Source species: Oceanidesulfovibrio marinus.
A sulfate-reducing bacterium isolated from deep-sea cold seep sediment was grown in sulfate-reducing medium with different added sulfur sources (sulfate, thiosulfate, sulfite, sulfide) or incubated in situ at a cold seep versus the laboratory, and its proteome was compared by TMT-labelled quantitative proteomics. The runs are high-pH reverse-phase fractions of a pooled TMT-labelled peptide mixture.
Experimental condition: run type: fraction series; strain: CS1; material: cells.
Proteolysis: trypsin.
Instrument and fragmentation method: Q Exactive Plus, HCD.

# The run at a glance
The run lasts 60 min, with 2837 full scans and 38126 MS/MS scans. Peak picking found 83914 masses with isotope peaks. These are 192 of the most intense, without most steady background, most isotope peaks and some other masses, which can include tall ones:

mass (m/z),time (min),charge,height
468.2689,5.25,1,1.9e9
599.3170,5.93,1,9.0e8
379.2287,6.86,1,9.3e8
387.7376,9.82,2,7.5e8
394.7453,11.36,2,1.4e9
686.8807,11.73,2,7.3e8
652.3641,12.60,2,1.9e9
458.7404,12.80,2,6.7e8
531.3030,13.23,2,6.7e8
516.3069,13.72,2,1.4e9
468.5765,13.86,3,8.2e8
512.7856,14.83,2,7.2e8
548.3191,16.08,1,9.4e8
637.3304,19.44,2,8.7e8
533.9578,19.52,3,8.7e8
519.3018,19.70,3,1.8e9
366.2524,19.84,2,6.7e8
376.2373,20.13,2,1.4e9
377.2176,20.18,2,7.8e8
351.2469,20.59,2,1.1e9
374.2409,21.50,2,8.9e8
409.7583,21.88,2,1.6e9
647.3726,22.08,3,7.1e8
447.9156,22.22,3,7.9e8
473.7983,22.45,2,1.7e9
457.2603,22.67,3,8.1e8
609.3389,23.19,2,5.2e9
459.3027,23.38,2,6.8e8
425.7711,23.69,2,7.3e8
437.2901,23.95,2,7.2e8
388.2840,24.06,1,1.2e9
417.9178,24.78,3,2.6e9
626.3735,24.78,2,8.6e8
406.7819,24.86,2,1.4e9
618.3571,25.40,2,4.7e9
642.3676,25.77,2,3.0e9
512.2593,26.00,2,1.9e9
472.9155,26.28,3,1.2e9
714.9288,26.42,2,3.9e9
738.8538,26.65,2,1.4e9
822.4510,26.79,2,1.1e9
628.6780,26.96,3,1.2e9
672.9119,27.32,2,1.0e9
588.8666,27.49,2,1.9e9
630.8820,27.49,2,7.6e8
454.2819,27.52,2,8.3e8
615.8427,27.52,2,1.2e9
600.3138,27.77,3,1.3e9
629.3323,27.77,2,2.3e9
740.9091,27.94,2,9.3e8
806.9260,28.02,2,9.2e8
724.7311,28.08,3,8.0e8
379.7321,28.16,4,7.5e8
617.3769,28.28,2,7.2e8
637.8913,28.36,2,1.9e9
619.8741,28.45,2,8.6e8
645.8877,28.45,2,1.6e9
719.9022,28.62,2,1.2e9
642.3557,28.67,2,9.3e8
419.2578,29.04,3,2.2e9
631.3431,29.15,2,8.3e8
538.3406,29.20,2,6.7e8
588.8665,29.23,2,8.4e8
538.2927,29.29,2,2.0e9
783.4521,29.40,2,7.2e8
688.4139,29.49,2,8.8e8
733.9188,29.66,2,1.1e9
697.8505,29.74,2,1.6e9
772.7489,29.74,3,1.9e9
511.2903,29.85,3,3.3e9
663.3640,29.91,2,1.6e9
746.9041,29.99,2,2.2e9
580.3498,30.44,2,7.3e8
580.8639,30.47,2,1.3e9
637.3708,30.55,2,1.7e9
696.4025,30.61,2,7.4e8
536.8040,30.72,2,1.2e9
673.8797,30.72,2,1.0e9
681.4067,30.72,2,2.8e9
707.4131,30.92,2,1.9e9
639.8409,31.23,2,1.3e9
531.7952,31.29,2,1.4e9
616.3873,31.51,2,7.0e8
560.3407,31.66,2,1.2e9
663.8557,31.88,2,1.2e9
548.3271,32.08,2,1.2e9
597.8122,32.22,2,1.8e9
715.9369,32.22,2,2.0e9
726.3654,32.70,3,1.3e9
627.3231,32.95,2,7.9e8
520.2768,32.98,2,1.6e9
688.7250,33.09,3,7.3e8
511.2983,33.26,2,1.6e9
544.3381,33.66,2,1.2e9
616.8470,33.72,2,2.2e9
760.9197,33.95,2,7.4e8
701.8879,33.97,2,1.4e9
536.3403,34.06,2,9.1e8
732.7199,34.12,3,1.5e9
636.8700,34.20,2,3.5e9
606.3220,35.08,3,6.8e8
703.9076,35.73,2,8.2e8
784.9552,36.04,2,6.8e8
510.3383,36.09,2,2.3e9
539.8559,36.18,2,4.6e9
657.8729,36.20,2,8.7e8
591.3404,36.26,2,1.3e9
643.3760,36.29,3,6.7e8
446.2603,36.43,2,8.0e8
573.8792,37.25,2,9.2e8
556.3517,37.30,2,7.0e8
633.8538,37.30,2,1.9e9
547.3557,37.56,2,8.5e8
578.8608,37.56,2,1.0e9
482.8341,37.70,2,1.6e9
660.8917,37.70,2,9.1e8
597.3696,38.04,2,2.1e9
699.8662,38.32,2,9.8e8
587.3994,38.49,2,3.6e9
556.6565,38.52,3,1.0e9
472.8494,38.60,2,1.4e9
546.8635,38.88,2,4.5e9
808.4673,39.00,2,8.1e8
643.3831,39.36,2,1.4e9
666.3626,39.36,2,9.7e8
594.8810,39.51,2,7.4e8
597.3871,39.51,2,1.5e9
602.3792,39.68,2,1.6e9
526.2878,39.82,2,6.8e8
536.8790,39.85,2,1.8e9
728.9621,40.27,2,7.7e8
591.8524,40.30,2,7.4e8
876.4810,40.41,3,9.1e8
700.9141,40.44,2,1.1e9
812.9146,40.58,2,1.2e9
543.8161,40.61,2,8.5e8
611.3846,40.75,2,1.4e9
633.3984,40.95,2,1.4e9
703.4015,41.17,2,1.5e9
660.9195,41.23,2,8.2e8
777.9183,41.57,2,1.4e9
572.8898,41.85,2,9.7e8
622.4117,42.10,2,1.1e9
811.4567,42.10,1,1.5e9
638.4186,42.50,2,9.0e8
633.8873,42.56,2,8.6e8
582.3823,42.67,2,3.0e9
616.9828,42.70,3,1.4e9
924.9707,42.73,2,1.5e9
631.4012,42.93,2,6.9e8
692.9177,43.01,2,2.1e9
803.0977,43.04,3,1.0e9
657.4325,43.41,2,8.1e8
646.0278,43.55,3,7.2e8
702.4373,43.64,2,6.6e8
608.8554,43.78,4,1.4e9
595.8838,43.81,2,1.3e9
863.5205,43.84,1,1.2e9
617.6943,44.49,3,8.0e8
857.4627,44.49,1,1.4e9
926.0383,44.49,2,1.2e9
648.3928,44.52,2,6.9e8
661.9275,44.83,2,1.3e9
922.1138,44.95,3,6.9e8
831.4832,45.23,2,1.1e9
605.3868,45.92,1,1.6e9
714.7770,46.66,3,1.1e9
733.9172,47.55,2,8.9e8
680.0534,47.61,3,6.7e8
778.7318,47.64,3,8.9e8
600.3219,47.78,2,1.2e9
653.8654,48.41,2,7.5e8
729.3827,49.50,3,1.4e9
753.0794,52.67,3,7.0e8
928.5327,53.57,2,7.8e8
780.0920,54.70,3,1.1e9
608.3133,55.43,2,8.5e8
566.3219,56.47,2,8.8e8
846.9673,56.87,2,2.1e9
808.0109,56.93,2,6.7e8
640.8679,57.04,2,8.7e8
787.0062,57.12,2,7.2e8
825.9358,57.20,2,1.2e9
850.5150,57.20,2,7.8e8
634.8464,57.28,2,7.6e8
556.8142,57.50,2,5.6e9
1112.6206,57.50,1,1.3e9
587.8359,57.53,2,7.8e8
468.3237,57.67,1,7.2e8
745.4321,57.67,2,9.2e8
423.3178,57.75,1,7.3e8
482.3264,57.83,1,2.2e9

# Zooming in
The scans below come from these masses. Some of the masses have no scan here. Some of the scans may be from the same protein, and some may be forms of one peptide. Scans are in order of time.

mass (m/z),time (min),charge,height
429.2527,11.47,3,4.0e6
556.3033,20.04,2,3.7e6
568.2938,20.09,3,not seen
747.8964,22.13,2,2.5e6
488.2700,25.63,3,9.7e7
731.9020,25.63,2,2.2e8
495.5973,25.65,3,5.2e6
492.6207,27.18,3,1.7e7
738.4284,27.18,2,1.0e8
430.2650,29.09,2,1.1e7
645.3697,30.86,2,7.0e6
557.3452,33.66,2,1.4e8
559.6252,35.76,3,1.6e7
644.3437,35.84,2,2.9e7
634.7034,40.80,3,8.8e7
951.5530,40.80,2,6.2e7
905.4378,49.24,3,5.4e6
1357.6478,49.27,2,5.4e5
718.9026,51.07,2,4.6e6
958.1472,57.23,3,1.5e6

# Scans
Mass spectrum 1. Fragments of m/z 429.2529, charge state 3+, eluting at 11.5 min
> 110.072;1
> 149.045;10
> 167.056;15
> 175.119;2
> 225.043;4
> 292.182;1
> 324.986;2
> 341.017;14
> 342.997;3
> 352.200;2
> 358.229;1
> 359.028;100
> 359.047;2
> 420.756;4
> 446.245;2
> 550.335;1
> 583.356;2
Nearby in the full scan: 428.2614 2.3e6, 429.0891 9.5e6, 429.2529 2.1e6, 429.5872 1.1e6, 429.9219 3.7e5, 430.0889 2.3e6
Rank 1: [TMT6plex]-SETRPPLTR 90%
Source protein: Tyrosine--tRNA ligase (tyrS, A0A6P1ZFN9)
Peak labels:
175.119  y1
583.356  y5
292.182  y5++
420.756  y7++
446.245  b2
352.200  b4++

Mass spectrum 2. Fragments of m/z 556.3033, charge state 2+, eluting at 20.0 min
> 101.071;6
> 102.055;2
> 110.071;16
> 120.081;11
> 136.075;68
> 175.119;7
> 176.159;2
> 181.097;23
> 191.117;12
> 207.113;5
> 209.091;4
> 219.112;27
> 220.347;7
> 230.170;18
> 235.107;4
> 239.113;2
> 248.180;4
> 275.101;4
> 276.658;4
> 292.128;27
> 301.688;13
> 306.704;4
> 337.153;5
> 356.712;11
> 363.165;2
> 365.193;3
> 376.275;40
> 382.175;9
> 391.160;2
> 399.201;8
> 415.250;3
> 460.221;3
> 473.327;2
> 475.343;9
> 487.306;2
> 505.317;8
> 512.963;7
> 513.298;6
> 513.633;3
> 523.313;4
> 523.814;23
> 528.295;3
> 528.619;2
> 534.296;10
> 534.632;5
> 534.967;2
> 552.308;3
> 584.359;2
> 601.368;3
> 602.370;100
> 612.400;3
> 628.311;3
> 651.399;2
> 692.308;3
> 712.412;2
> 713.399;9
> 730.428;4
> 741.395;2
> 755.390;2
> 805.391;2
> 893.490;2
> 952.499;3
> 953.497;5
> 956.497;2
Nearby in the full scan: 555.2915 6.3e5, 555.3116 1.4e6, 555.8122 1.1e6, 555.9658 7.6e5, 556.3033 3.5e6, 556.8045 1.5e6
Rank 1: FAYQPEK[TMT6plex] 98%
Source protein: Choloylglycine hydrolase/NAAA C-terminal domain-containing protein (DQK91_19730, A0A6P1ZCF4)
Peak labels:
376.275  y1
505.317  y2
602.370  y3
730.428  y4
893.490  y5
219.112  b2
382.175  b3
487.306  y2-H2O
584.359  y3-H2O
712.412  y4-H2O
713.399  y4-NH3
356.712  y4-H2O++
191.117  a2
207.113  int(AY-CO)
235.107  int(AY)
292.128  int(YQ)
363.165  int(AYQ)
460.221  int(AYQP)
101.071  Imm-Q
102.055  Imm-E
120.081  Imm-F
136.075  Imm-Y
230.170  tag ion

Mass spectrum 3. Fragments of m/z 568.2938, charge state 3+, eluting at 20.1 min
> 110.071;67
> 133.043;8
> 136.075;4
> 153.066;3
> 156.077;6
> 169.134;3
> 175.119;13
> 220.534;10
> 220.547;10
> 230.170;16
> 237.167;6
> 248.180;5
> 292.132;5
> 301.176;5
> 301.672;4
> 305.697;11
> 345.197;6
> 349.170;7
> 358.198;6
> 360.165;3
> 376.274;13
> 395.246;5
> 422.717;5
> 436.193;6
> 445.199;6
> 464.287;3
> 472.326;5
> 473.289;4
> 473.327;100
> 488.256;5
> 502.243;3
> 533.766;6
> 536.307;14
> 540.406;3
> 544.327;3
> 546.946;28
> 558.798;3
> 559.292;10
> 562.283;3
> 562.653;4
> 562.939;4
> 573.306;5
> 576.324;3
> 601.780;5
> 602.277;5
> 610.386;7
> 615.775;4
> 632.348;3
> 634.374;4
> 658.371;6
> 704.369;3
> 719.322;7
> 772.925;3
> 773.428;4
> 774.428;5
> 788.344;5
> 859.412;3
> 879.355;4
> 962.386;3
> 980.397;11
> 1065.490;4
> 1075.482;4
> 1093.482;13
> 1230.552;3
Rank 1: [TMT6plex]-DVDC[Carbamidomethyl]C[Carbamidomethyl]TLHPK[TMT6plex] 99%
Source protein: Tyrosine--tRNA ligase (tyrS, A0A6P1ZFN9)
Peak labels:
376.274  y1
473.327  y2
237.167  y2++
610.386  y3
305.697  y3++
345.197  b1
559.292  b3
719.322  b4
879.355  b5
980.397  b6
1093.482  b7
1230.552  b8
615.775  b8++
962.386  b6-H2O
1075.482  b7-H2O
1065.490  a7
562.283  parent-H2O+++
110.071  Imm-H
133.043  Imm-C(cam)
230.170  tag ion

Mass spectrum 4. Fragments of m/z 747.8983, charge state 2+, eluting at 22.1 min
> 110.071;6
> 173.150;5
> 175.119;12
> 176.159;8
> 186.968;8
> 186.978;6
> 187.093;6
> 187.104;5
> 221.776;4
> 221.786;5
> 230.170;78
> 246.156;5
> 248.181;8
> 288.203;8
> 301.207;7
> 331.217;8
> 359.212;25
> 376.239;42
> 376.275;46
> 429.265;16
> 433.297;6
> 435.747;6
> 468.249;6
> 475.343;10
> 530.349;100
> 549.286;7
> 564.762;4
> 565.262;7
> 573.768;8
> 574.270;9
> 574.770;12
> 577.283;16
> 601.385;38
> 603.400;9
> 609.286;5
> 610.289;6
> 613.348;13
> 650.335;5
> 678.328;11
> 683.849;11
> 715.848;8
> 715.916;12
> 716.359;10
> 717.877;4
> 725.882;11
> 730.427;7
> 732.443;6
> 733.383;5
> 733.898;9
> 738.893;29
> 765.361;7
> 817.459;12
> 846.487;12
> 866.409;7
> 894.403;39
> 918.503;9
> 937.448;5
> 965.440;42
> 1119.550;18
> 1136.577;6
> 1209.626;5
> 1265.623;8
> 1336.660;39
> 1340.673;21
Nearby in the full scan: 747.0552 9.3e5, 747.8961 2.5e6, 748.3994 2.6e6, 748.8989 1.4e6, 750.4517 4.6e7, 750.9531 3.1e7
Rank 1: [TMT6plex]-EW[Dioxidation]TSEAPGK[TMT6plex] 90%
Source protein: Choloylglycine hydrolase/NAAA C-terminal domain-containing protein (DQK91_19730, A0A6P1ZCF4)
Peak labels:
376.275  y1
433.297  y2
530.349  y3
601.385  y4
730.427  y5
817.459  y6
918.503  y7
1136.577  y8
359.212  b1
577.283  b2
678.328  b3
765.361  b4
894.403  b5
965.440  b6
1119.550  y8-NH3
331.217  a1
549.286  a2
650.335  a3
866.409  a5
937.448  a6
738.893  parent-H2O++
230.170  tag ion

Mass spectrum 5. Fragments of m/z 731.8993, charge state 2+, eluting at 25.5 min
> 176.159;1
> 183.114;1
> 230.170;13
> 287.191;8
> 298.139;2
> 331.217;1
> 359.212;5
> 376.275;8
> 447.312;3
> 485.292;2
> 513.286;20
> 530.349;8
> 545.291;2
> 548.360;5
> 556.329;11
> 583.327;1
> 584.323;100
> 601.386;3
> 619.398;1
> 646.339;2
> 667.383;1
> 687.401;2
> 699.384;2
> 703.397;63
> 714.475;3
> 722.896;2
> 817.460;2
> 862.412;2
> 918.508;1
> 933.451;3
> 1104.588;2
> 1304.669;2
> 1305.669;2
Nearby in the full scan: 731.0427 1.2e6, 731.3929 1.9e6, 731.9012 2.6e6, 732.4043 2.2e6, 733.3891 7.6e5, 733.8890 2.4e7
Against scan 4, the neutral mass is about 32.00 Da lighter. Shared peaks include scan 4's b1, y1, y3, y4, y6 and y7. Moved by the same mass: scan 4's b2 to 545.291, b3 to 646.339, b5 to 862.412, b6 to 933.451, y8 to 1104.588.
Rank 1: [TMT6plex]-EWTSEAPGK[TMT6plex] 90%
Source protein: Choloylglycine hydrolase/NAAA C-terminal domain-containing protein (DQK91_19730, A0A6P1ZCF4)
Peak labels:
376.275  y1
530.349  y3
601.386  y4
817.460  y6
918.508  y7
1104.588  y8
359.212  b1
545.291  b2
646.339  b3
862.412  b5
933.451  b6
331.217  a1
722.896  parent-H2O++
230.170  tag ion

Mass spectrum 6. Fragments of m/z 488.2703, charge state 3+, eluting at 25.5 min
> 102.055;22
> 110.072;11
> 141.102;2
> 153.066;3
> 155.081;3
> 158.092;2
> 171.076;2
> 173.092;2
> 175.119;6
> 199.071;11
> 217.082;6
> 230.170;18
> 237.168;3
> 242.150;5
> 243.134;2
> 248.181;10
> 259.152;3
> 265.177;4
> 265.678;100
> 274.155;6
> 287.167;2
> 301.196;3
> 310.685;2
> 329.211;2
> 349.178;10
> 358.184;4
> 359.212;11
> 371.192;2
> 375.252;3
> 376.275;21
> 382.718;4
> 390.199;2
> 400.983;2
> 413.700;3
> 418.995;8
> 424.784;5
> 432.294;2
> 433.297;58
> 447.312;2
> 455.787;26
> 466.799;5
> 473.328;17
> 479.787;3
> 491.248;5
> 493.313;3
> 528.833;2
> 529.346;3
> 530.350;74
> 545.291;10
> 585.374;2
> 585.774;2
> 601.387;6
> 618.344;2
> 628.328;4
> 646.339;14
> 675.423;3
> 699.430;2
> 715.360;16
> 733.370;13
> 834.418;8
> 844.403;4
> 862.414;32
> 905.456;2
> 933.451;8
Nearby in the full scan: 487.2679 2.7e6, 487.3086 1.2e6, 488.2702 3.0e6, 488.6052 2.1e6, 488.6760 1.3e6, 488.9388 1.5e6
The same neutral mass as scan 5, at another charge and at about the same time. Recurring here: that scan's b1, b2, b3, b5, b6, y1, y3 and y4.
Rank 1: [TMT6plex]-EWTSEAPGK[TMT6plex] 99%
Source protein: Choloylglycine hydrolase/NAAA C-terminal domain-containing protein (DQK91_19730, A0A6P1ZCF4)
Peak labels:
376.275  y1
433.297  y2
530.350  y3
265.678  y3++
601.387  y4
301.196  y4++
359.212  b1
545.291  b2
646.339  b3
733.370  b4
862.414  b5
933.451  b6
628.328  b3-H2O
715.360  b4-H2O
844.403  b5-H2O
618.344  a3
834.418  a5
905.456  a6
155.081  int(PG)
199.071  int(SE-H2O)
217.082  int(SE)
102.055  Imm-E
230.170  tag ion

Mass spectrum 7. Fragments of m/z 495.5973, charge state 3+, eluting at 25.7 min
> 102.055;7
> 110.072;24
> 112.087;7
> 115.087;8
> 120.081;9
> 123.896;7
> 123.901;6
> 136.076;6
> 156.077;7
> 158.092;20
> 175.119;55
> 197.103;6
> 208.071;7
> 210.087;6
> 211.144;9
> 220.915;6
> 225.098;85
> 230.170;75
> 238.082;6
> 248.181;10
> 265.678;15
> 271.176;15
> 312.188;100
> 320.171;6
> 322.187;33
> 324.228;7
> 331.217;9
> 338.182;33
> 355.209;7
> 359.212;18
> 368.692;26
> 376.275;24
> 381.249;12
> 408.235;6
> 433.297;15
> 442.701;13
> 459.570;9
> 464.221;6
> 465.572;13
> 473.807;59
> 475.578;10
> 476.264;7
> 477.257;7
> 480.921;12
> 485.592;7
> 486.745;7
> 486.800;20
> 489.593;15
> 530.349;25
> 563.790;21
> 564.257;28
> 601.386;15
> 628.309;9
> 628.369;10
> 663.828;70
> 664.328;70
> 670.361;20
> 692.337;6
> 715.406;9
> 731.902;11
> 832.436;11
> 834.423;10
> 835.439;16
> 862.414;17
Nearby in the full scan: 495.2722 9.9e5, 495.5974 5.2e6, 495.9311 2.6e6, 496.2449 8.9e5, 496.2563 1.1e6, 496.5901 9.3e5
Rank 1: [TMT6plex]-EWTSEAPGK[TMT6plex] with a sodium ion in place of a proton (+21.982 Da) (unlocalised) 40%; else anything else 60%
Source protein: Choloylglycine hydrolase/NAAA C-terminal domain-containing protein (DQK91_19730, A0A6P1ZCF4), if the peptide is right
Peak labels:
376.275  y1
433.297  y2
530.349  y3
265.678  y3++
601.386  y4
563.790  y8++
359.212  b1
331.217  a1
489.593  parent-H2O+++
102.055  Imm-E
230.170  tag ion

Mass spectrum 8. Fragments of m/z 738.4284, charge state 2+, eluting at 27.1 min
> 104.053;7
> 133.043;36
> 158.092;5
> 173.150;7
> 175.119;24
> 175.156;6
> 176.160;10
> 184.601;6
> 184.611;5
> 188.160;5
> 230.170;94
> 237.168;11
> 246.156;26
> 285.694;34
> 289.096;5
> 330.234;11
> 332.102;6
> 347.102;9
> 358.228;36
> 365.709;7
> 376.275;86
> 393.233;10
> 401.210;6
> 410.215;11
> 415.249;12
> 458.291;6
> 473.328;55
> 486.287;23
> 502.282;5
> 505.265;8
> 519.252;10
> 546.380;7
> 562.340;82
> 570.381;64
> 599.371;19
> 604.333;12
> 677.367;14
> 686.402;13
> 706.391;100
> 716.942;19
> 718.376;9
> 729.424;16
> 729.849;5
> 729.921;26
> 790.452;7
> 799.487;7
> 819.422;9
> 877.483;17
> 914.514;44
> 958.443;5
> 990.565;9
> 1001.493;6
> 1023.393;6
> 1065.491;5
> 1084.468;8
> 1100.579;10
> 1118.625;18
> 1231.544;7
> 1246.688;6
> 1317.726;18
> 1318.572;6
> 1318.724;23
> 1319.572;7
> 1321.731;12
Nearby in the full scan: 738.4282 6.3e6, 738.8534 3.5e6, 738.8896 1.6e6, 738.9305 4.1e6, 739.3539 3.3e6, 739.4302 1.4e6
Rank 1: [TMT6plex]-QGALSIDGEK[TMT6plex] 99%
Source protein: Tyrosine--tRNA ligase (tyrS, A0A6P1ZFN9)
Peak labels:
376.275  y1
562.340  y3
677.367  y4
790.452  y5
877.483  y6
990.565  y7
1118.625  y9
358.228  b1
415.249  b2
486.287  b3
599.371  b4
686.402  b5
799.487  b6
914.514  b7
1100.579  b9
330.234  a1
458.291  a3
729.424  parent-H2O++
230.170  tag ion
729.921  parent-H2O++ 13C

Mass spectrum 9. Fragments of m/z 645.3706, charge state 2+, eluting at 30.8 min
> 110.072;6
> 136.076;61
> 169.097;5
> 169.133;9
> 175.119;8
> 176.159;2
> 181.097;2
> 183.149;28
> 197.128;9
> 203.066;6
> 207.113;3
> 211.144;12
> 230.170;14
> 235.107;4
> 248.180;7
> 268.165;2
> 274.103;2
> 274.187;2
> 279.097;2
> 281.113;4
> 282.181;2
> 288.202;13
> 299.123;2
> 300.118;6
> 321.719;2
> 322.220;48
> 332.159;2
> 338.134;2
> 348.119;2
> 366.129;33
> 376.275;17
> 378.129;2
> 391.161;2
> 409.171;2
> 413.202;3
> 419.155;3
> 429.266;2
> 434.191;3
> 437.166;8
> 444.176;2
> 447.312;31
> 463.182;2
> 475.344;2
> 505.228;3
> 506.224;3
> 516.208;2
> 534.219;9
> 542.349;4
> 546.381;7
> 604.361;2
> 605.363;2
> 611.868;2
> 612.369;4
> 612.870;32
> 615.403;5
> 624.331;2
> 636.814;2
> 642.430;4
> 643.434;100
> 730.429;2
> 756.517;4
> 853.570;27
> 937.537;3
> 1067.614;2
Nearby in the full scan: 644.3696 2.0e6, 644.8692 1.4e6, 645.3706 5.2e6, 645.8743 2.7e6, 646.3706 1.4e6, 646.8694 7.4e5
Rank 1: SDYAPIPVAK[TMT6plex] 99%
Source protein: Choloylglycine hydrolase/NAAA C-terminal domain-containing protein (DQK91_19730, A0A6P1ZCF4)
Peak labels:
376.275  y1
447.312  y2
546.381  y3
643.434  y4
756.517  y5
853.570  y6
203.066  b2
366.129  b3
437.166  b4
534.219  b5
348.119  b3-H2O
419.155  b4-H2O
516.208  b5-H2O
338.134  a3
409.171  a4
506.224  a5
169.097  int(AP)
169.133  int(PV-CO)
183.149  int(PI-CO)
197.128  int(PV)
207.113  int(YA-CO)
211.144  int(PI)
235.107  int(YA)
268.165  int(PVA)
279.097  int(DY)
282.181  int(API)
332.159  int(YAP)
136.076  Imm-Y
230.170  tag ion

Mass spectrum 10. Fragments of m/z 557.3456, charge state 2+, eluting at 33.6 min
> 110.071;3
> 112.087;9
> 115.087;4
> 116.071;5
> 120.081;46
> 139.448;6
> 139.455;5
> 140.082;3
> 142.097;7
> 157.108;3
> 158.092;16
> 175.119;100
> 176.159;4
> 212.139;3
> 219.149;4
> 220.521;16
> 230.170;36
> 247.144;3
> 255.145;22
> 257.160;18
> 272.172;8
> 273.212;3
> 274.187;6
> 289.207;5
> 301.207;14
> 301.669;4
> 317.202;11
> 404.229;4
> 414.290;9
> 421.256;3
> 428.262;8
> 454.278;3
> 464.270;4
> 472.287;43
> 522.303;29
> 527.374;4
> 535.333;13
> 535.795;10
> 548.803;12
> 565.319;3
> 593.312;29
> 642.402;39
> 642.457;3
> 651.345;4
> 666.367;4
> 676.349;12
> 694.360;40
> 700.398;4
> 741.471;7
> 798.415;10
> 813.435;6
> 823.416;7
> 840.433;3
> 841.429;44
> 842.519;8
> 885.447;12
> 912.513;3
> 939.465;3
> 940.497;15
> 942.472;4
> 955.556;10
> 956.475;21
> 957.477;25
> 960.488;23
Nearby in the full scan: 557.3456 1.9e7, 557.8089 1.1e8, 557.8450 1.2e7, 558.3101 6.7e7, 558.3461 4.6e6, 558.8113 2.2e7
Rank 1: [TMT6plex]-AILDVTPR 99%
Source protein: Choloylglycine hydrolase/NAAA C-terminal domain-containing protein (DQK91_19730, A0A6P1ZCF4)
Peak labels:
175.119  y1
272.172  y2
472.287  y4
700.398  y6
301.207  b1
414.290  b2
527.374  b3
642.402  b4
741.471  b5
842.519  b6
157.108  y1-H2O
158.092  y1-NH3
255.145  y2-NH3
454.278  y4-H2O
273.212  a1
112.087  Imm-R-NH3
230.170  tag ion

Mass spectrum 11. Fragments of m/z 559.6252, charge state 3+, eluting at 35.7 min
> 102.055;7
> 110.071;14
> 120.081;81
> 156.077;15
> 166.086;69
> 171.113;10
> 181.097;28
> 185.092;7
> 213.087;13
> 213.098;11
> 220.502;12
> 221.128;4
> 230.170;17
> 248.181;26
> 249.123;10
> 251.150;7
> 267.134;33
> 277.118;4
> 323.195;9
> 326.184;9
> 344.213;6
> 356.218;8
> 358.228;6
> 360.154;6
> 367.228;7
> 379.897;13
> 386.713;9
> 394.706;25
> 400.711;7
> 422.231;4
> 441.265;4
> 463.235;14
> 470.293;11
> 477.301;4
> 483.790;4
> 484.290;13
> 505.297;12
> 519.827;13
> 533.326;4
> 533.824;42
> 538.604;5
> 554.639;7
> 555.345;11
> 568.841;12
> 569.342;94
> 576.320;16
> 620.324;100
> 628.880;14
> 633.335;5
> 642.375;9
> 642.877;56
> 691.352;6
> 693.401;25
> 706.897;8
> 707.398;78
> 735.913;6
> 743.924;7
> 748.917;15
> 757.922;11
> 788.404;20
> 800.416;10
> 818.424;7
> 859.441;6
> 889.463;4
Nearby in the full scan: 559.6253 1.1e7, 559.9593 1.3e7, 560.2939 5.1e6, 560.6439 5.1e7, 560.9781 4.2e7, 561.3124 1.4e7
Rank 1: [TMT6plex]-AGFDPTAPDLHLGH 99%
Source protein: Tyrosine--tRNA ligase (tyrS, A0A6P1ZFN9)
Peak labels:
156.077  y1
213.098  y2
326.184  y3
576.320  y5
691.352  y6
788.404  y7
394.706  y7++
859.441  y8
358.228  b2
505.297  b3
620.324  b4
818.424  b6
889.463  b7
800.416  b6-H2O
477.301  a3
360.154  int(FDP)
633.335  int(PDLHLG)
110.071  Imm-H
120.081  Imm-F
230.170  tag ion

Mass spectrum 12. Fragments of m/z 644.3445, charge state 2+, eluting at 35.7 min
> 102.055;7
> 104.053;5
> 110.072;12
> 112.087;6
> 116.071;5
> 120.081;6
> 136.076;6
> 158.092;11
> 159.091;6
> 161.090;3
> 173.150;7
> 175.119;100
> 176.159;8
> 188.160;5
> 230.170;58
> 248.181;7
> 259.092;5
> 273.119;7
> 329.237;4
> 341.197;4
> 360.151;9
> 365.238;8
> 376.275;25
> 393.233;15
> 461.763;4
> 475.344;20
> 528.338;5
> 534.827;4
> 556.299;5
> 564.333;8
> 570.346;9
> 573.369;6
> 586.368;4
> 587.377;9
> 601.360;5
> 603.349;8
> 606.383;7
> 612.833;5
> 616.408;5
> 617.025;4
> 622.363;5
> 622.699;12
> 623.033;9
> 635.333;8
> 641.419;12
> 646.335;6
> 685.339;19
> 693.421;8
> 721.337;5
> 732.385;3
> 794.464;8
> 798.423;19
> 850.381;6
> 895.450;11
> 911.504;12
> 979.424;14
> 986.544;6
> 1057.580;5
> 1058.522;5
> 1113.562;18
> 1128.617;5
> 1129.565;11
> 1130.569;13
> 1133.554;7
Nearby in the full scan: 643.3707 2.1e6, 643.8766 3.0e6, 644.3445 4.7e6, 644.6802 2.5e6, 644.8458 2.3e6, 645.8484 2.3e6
Rank 1: [TMT6plex]-YYELLSDR 99%
Source protein: Tyrosine--tRNA ligase (tyrS, A0A6P1ZFN9)
Peak labels:
175.119  y1
603.349  y5
732.385  y6
895.450  y7
393.233  b1
556.299  b2
685.339  b3
798.423  b4
911.504  b5
1113.562  b7
158.092  y1-NH3
273.119  y2-NH3
360.151  y3-NH3
365.238  a1
635.333  parent-H2O++
102.055  Imm-E
112.087  Imm-R-NH3
136.076  Imm-Y
230.170  tag ion

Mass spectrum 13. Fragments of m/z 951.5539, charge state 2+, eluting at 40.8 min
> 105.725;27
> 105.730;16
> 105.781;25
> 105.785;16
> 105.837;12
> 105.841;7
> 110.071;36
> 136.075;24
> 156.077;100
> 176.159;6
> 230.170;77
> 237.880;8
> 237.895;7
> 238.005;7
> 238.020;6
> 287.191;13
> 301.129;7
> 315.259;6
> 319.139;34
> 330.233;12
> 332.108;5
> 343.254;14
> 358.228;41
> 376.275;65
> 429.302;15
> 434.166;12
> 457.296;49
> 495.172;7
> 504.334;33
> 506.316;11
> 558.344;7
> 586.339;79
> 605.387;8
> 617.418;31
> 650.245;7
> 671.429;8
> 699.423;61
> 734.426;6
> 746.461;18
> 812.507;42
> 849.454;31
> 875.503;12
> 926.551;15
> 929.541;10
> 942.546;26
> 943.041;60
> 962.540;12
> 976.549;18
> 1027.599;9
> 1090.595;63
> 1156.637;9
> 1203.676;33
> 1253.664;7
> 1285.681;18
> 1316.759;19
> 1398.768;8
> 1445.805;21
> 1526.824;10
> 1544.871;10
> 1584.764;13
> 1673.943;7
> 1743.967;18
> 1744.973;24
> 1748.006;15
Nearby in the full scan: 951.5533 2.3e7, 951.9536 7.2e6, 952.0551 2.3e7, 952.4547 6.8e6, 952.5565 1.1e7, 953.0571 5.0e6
Rank 1: [TMT6plex]-GAVEIINTEELQK[TMT6plex] 99%
Source protein: Tyrosine--tRNA ligase (tyrS, A0A6P1ZFN9)
Peak labels:
376.275  y1
504.334  y2
617.418  y3
746.461  y4
875.503  y5
976.549  y6
1090.595  y7
1203.676  y8
1316.759  y9
1445.805  y10
1544.871  y11
287.191  b1
358.228  b2
457.296  b3
586.339  b4
699.423  b5
812.507  b6
926.551  b7
1027.599  b8
1156.637  b9
1285.681  b10
1398.768  b11
1526.824  b12
330.233  a2
429.302  a3
558.344  a4
671.429  a5
942.546  parent-H2O++
943.041  parent-NH3++
230.170  tag ion
Another precursor seems to contribute: [TMT6plex]-LYVEDLQYSEDYH/2 at m/z 951.95, with y1 156.077, y2 319.139, y3 434.166, b2 506.316, b3 605.387, y5 650.245, b4 734.426, b5 849.454, b6 962.540, b8 1253.664, b11 1584.764

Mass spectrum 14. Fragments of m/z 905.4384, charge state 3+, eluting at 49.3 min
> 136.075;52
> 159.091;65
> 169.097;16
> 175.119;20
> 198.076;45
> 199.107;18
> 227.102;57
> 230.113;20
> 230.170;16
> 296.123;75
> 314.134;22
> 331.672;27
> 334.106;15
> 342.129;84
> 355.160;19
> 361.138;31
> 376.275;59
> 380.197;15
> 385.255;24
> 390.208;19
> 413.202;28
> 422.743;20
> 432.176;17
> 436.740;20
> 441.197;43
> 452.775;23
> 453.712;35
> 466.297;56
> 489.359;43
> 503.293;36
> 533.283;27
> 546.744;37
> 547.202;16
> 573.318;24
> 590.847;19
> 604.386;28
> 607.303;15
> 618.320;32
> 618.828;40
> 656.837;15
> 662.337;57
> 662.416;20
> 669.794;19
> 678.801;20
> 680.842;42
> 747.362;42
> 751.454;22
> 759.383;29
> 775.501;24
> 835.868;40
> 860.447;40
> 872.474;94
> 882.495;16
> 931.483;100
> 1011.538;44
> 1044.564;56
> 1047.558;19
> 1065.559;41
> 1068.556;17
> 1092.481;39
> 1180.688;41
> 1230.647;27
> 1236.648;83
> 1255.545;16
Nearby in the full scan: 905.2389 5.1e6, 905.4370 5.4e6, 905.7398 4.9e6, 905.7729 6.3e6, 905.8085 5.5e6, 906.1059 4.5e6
Rank 1: [TMT6plex]-SQQGEM[Oxidation]ADYTQWIAIEDLTNR 99%
Source protein: Choloylglycine hydrolase/NAAA C-terminal domain-containing protein (DQK91_19730, A0A6P1ZCF4)
Peak labels:
175.119  y1
390.208  y3
503.293  y4
618.320  y5
747.362  y6
860.447  y7
931.483  y8
1044.564  y9
1230.647  y10
573.318  b3
759.383  b5
1092.481  b8
1255.545  b9
334.106  int(GEM[Oxidation])
136.075  Imm-Y
159.091  Imm-W
230.170  tag ion
Another precursor seems to contribute: [TMT6plex]-GVEM[Oxidation]PLPEDVIVAPELSENATPHLQTVEK[TMT6plex]/4 at m/z 904.99, with y1 376.275, y3 604.386, b4 662.337, b6 872.474, y8 1180.688

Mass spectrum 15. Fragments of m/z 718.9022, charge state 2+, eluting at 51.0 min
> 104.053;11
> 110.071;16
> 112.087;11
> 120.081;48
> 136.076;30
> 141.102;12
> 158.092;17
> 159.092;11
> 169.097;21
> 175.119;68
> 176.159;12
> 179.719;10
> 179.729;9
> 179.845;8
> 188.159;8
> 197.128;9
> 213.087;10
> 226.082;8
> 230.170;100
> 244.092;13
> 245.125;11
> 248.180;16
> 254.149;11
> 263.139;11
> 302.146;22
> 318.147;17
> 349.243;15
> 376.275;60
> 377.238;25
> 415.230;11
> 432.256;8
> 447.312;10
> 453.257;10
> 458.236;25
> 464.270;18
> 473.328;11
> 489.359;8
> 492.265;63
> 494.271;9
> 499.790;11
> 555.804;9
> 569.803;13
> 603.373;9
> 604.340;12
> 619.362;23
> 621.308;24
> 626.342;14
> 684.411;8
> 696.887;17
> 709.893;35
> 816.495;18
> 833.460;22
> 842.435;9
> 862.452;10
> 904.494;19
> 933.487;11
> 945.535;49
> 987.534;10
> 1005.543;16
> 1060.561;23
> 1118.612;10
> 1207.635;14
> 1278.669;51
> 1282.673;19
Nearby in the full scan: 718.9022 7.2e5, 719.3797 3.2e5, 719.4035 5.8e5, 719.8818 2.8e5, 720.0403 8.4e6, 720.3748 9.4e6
Rank 1: [TMT6plex]-FDEVLATLGSR 99%
Source protein: YfiR family protein (DQK91_18015, A0A6P1ZG69)
Peak labels:
175.119  y1
432.256  y4
604.340  y6
816.495  y8
945.535  y9
1060.561  y10
377.238  b1
492.265  b2
621.308  b3
833.460  b5
904.494  b6
1005.543  b7
158.092  y1-NH3
245.125  y2-NH3
302.146  y3-NH3
415.230  y4-NH3
987.534  b7-H2O
349.243  a1
464.270  a2
709.893  parent-H2O++
112.087  Imm-R-NH3
120.081  Imm-F
230.170  tag ion

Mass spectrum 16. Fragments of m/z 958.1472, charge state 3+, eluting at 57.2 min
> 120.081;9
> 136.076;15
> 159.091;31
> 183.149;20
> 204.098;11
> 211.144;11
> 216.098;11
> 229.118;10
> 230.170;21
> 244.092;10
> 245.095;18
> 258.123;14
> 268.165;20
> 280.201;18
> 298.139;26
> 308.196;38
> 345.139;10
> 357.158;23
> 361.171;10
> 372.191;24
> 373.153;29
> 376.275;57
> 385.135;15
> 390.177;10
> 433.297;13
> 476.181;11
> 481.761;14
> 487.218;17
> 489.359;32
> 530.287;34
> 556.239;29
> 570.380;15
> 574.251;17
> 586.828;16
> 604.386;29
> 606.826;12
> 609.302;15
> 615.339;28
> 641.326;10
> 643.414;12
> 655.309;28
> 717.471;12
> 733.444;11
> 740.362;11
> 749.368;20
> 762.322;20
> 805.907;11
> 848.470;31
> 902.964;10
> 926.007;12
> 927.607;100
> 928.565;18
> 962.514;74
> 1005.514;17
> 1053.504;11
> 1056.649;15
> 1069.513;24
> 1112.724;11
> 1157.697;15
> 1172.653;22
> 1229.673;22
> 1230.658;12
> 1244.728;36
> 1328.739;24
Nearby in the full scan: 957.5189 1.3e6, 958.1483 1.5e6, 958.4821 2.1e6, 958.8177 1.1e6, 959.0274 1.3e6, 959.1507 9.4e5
Rank 1: [TMT6plex]-LNIYDNPLGVMTNEPPLPM[Oxidation]QWAN 95%
Source protein: Choloylglycine hydrolase/NAAA C-terminal domain-containing protein (DQK91_19730, A0A6P1ZCF4)
Peak labels:
204.098  y2
390.177  y3
762.322  y6
1069.513  y9
570.380  b3
733.444  b4
848.470  b5
962.514  b6
1172.653  b8
1229.673  b9
1328.739  b10
373.153  y3-NH3
1005.514  y9-CH4SO
268.165  int(PLG)
308.196  int(PPL)
345.139  int(TNE)
476.181  int(MTNE)
136.076  Imm-Y
159.091  Imm-W
230.170  tag ion

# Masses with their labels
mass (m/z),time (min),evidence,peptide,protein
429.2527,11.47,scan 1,[TMT6plex]-SETRPPLTR,tyrS
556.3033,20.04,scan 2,FAYQPEK[TMT6plex],Choloylglycine hydrolase/NAAA C-terminal domain-containing protein (A0A6P1ZCF4)
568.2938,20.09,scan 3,[TMT6plex]-DVDC[Carbamidomethyl]C[Carbamidomethyl]TLHPK[TMT6plex],tyrS
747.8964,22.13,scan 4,[TMT6plex]-EW[Dioxidation]TSEAPGK[TMT6plex],Choloylglycine hydrolase/NAAA C-terminal domain-containing protein (A0A6P1ZCF4)
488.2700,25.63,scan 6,[TMT6plex]-EWTSEAPGK[TMT6plex],Choloylglycine hydrolase/NAAA C-terminal domain-containing protein (A0A6P1ZCF4)
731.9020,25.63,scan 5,[TMT6plex]-EWTSEAPGK[TMT6plex],Choloylglycine hydrolase/NAAA C-terminal domain-containing protein (A0A6P1ZCF4)
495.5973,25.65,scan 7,"[TMT6plex]-EWTSEAPGK[TMT6plex] and a sodium ion in place of a proton (+21.982 Da), position not fixed by the fragments (only a guess)","Choloylglycine hydrolase/NAAA C-terminal domain-containing protein (A0A6P1ZCF4), if the peptide is right"
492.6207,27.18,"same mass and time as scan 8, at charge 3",[TMT6plex]-QGALSIDGEK[TMT6plex],tyrS
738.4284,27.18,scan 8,[TMT6plex]-QGALSIDGEK[TMT6plex],tyrS
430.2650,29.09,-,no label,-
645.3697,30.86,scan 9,SDYAPIPVAK[TMT6plex],Choloylglycine hydrolase/NAAA C-terminal domain-containing protein (A0A6P1ZCF4)
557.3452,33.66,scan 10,[TMT6plex]-AILDVTPR,Choloylglycine hydrolase/NAAA C-terminal domain-containing protein (A0A6P1ZCF4)
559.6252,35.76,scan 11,[TMT6plex]-AGFDPTAPDLHLGH,tyrS
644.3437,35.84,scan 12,[TMT6plex]-YYELLSDR,tyrS
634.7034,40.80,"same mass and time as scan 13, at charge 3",[TMT6plex]-GAVEIINTEELQK[TMT6plex],tyrS
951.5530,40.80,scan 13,[TMT6plex]-GAVEIINTEELQK[TMT6plex],tyrS
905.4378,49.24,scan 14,[TMT6plex]-SQQGEM[Oxidation]ADYTQWIAIEDLTNR,Choloylglycine hydrolase/NAAA C-terminal domain-containing protein (A0A6P1ZCF4)
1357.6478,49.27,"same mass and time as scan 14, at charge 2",[TMT6plex]-SQQGEM[Oxidation]ADYTQWIAIEDLTNR,Choloylglycine hydrolase/NAAA C-terminal domain-containing protein (A0A6P1ZCF4)
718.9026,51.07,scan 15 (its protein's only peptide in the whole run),[TMT6plex]-FDEVLATLGSR,YfiR family protein (A0A6P1ZG69) (rests on one peptide)
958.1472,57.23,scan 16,[TMT6plex]-LNIYDNPLGVMTNEPPLPM[Oxidation]QWAN,Choloylglycine hydrolase/NAAA C-terminal domain-containing protein (A0A6P1ZCF4)

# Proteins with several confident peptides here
- Scans 1, 3, 8, 11, 12 and 13: 6 peptides of Tyrosine--tRNA ligase (tyrS, A0A6P1ZFN9). These scans cover residues 7-19, 31-44, 79-87, 252-259, 270-279 and 354-363 of its 391 residues.
- Scans 2, 4, 5, 6, 9, 10, 14 and 16: 6 peptides of Choloylglycine hydrolase/NAAA C-terminal domain-containing protein (DQK91_19730, A0A6P1ZCF4). These scans cover residues 79-87, 206-228, 281-287, 313-333, 358-367 and 372-379 of its 379 residues. Scan 7 may belong here too.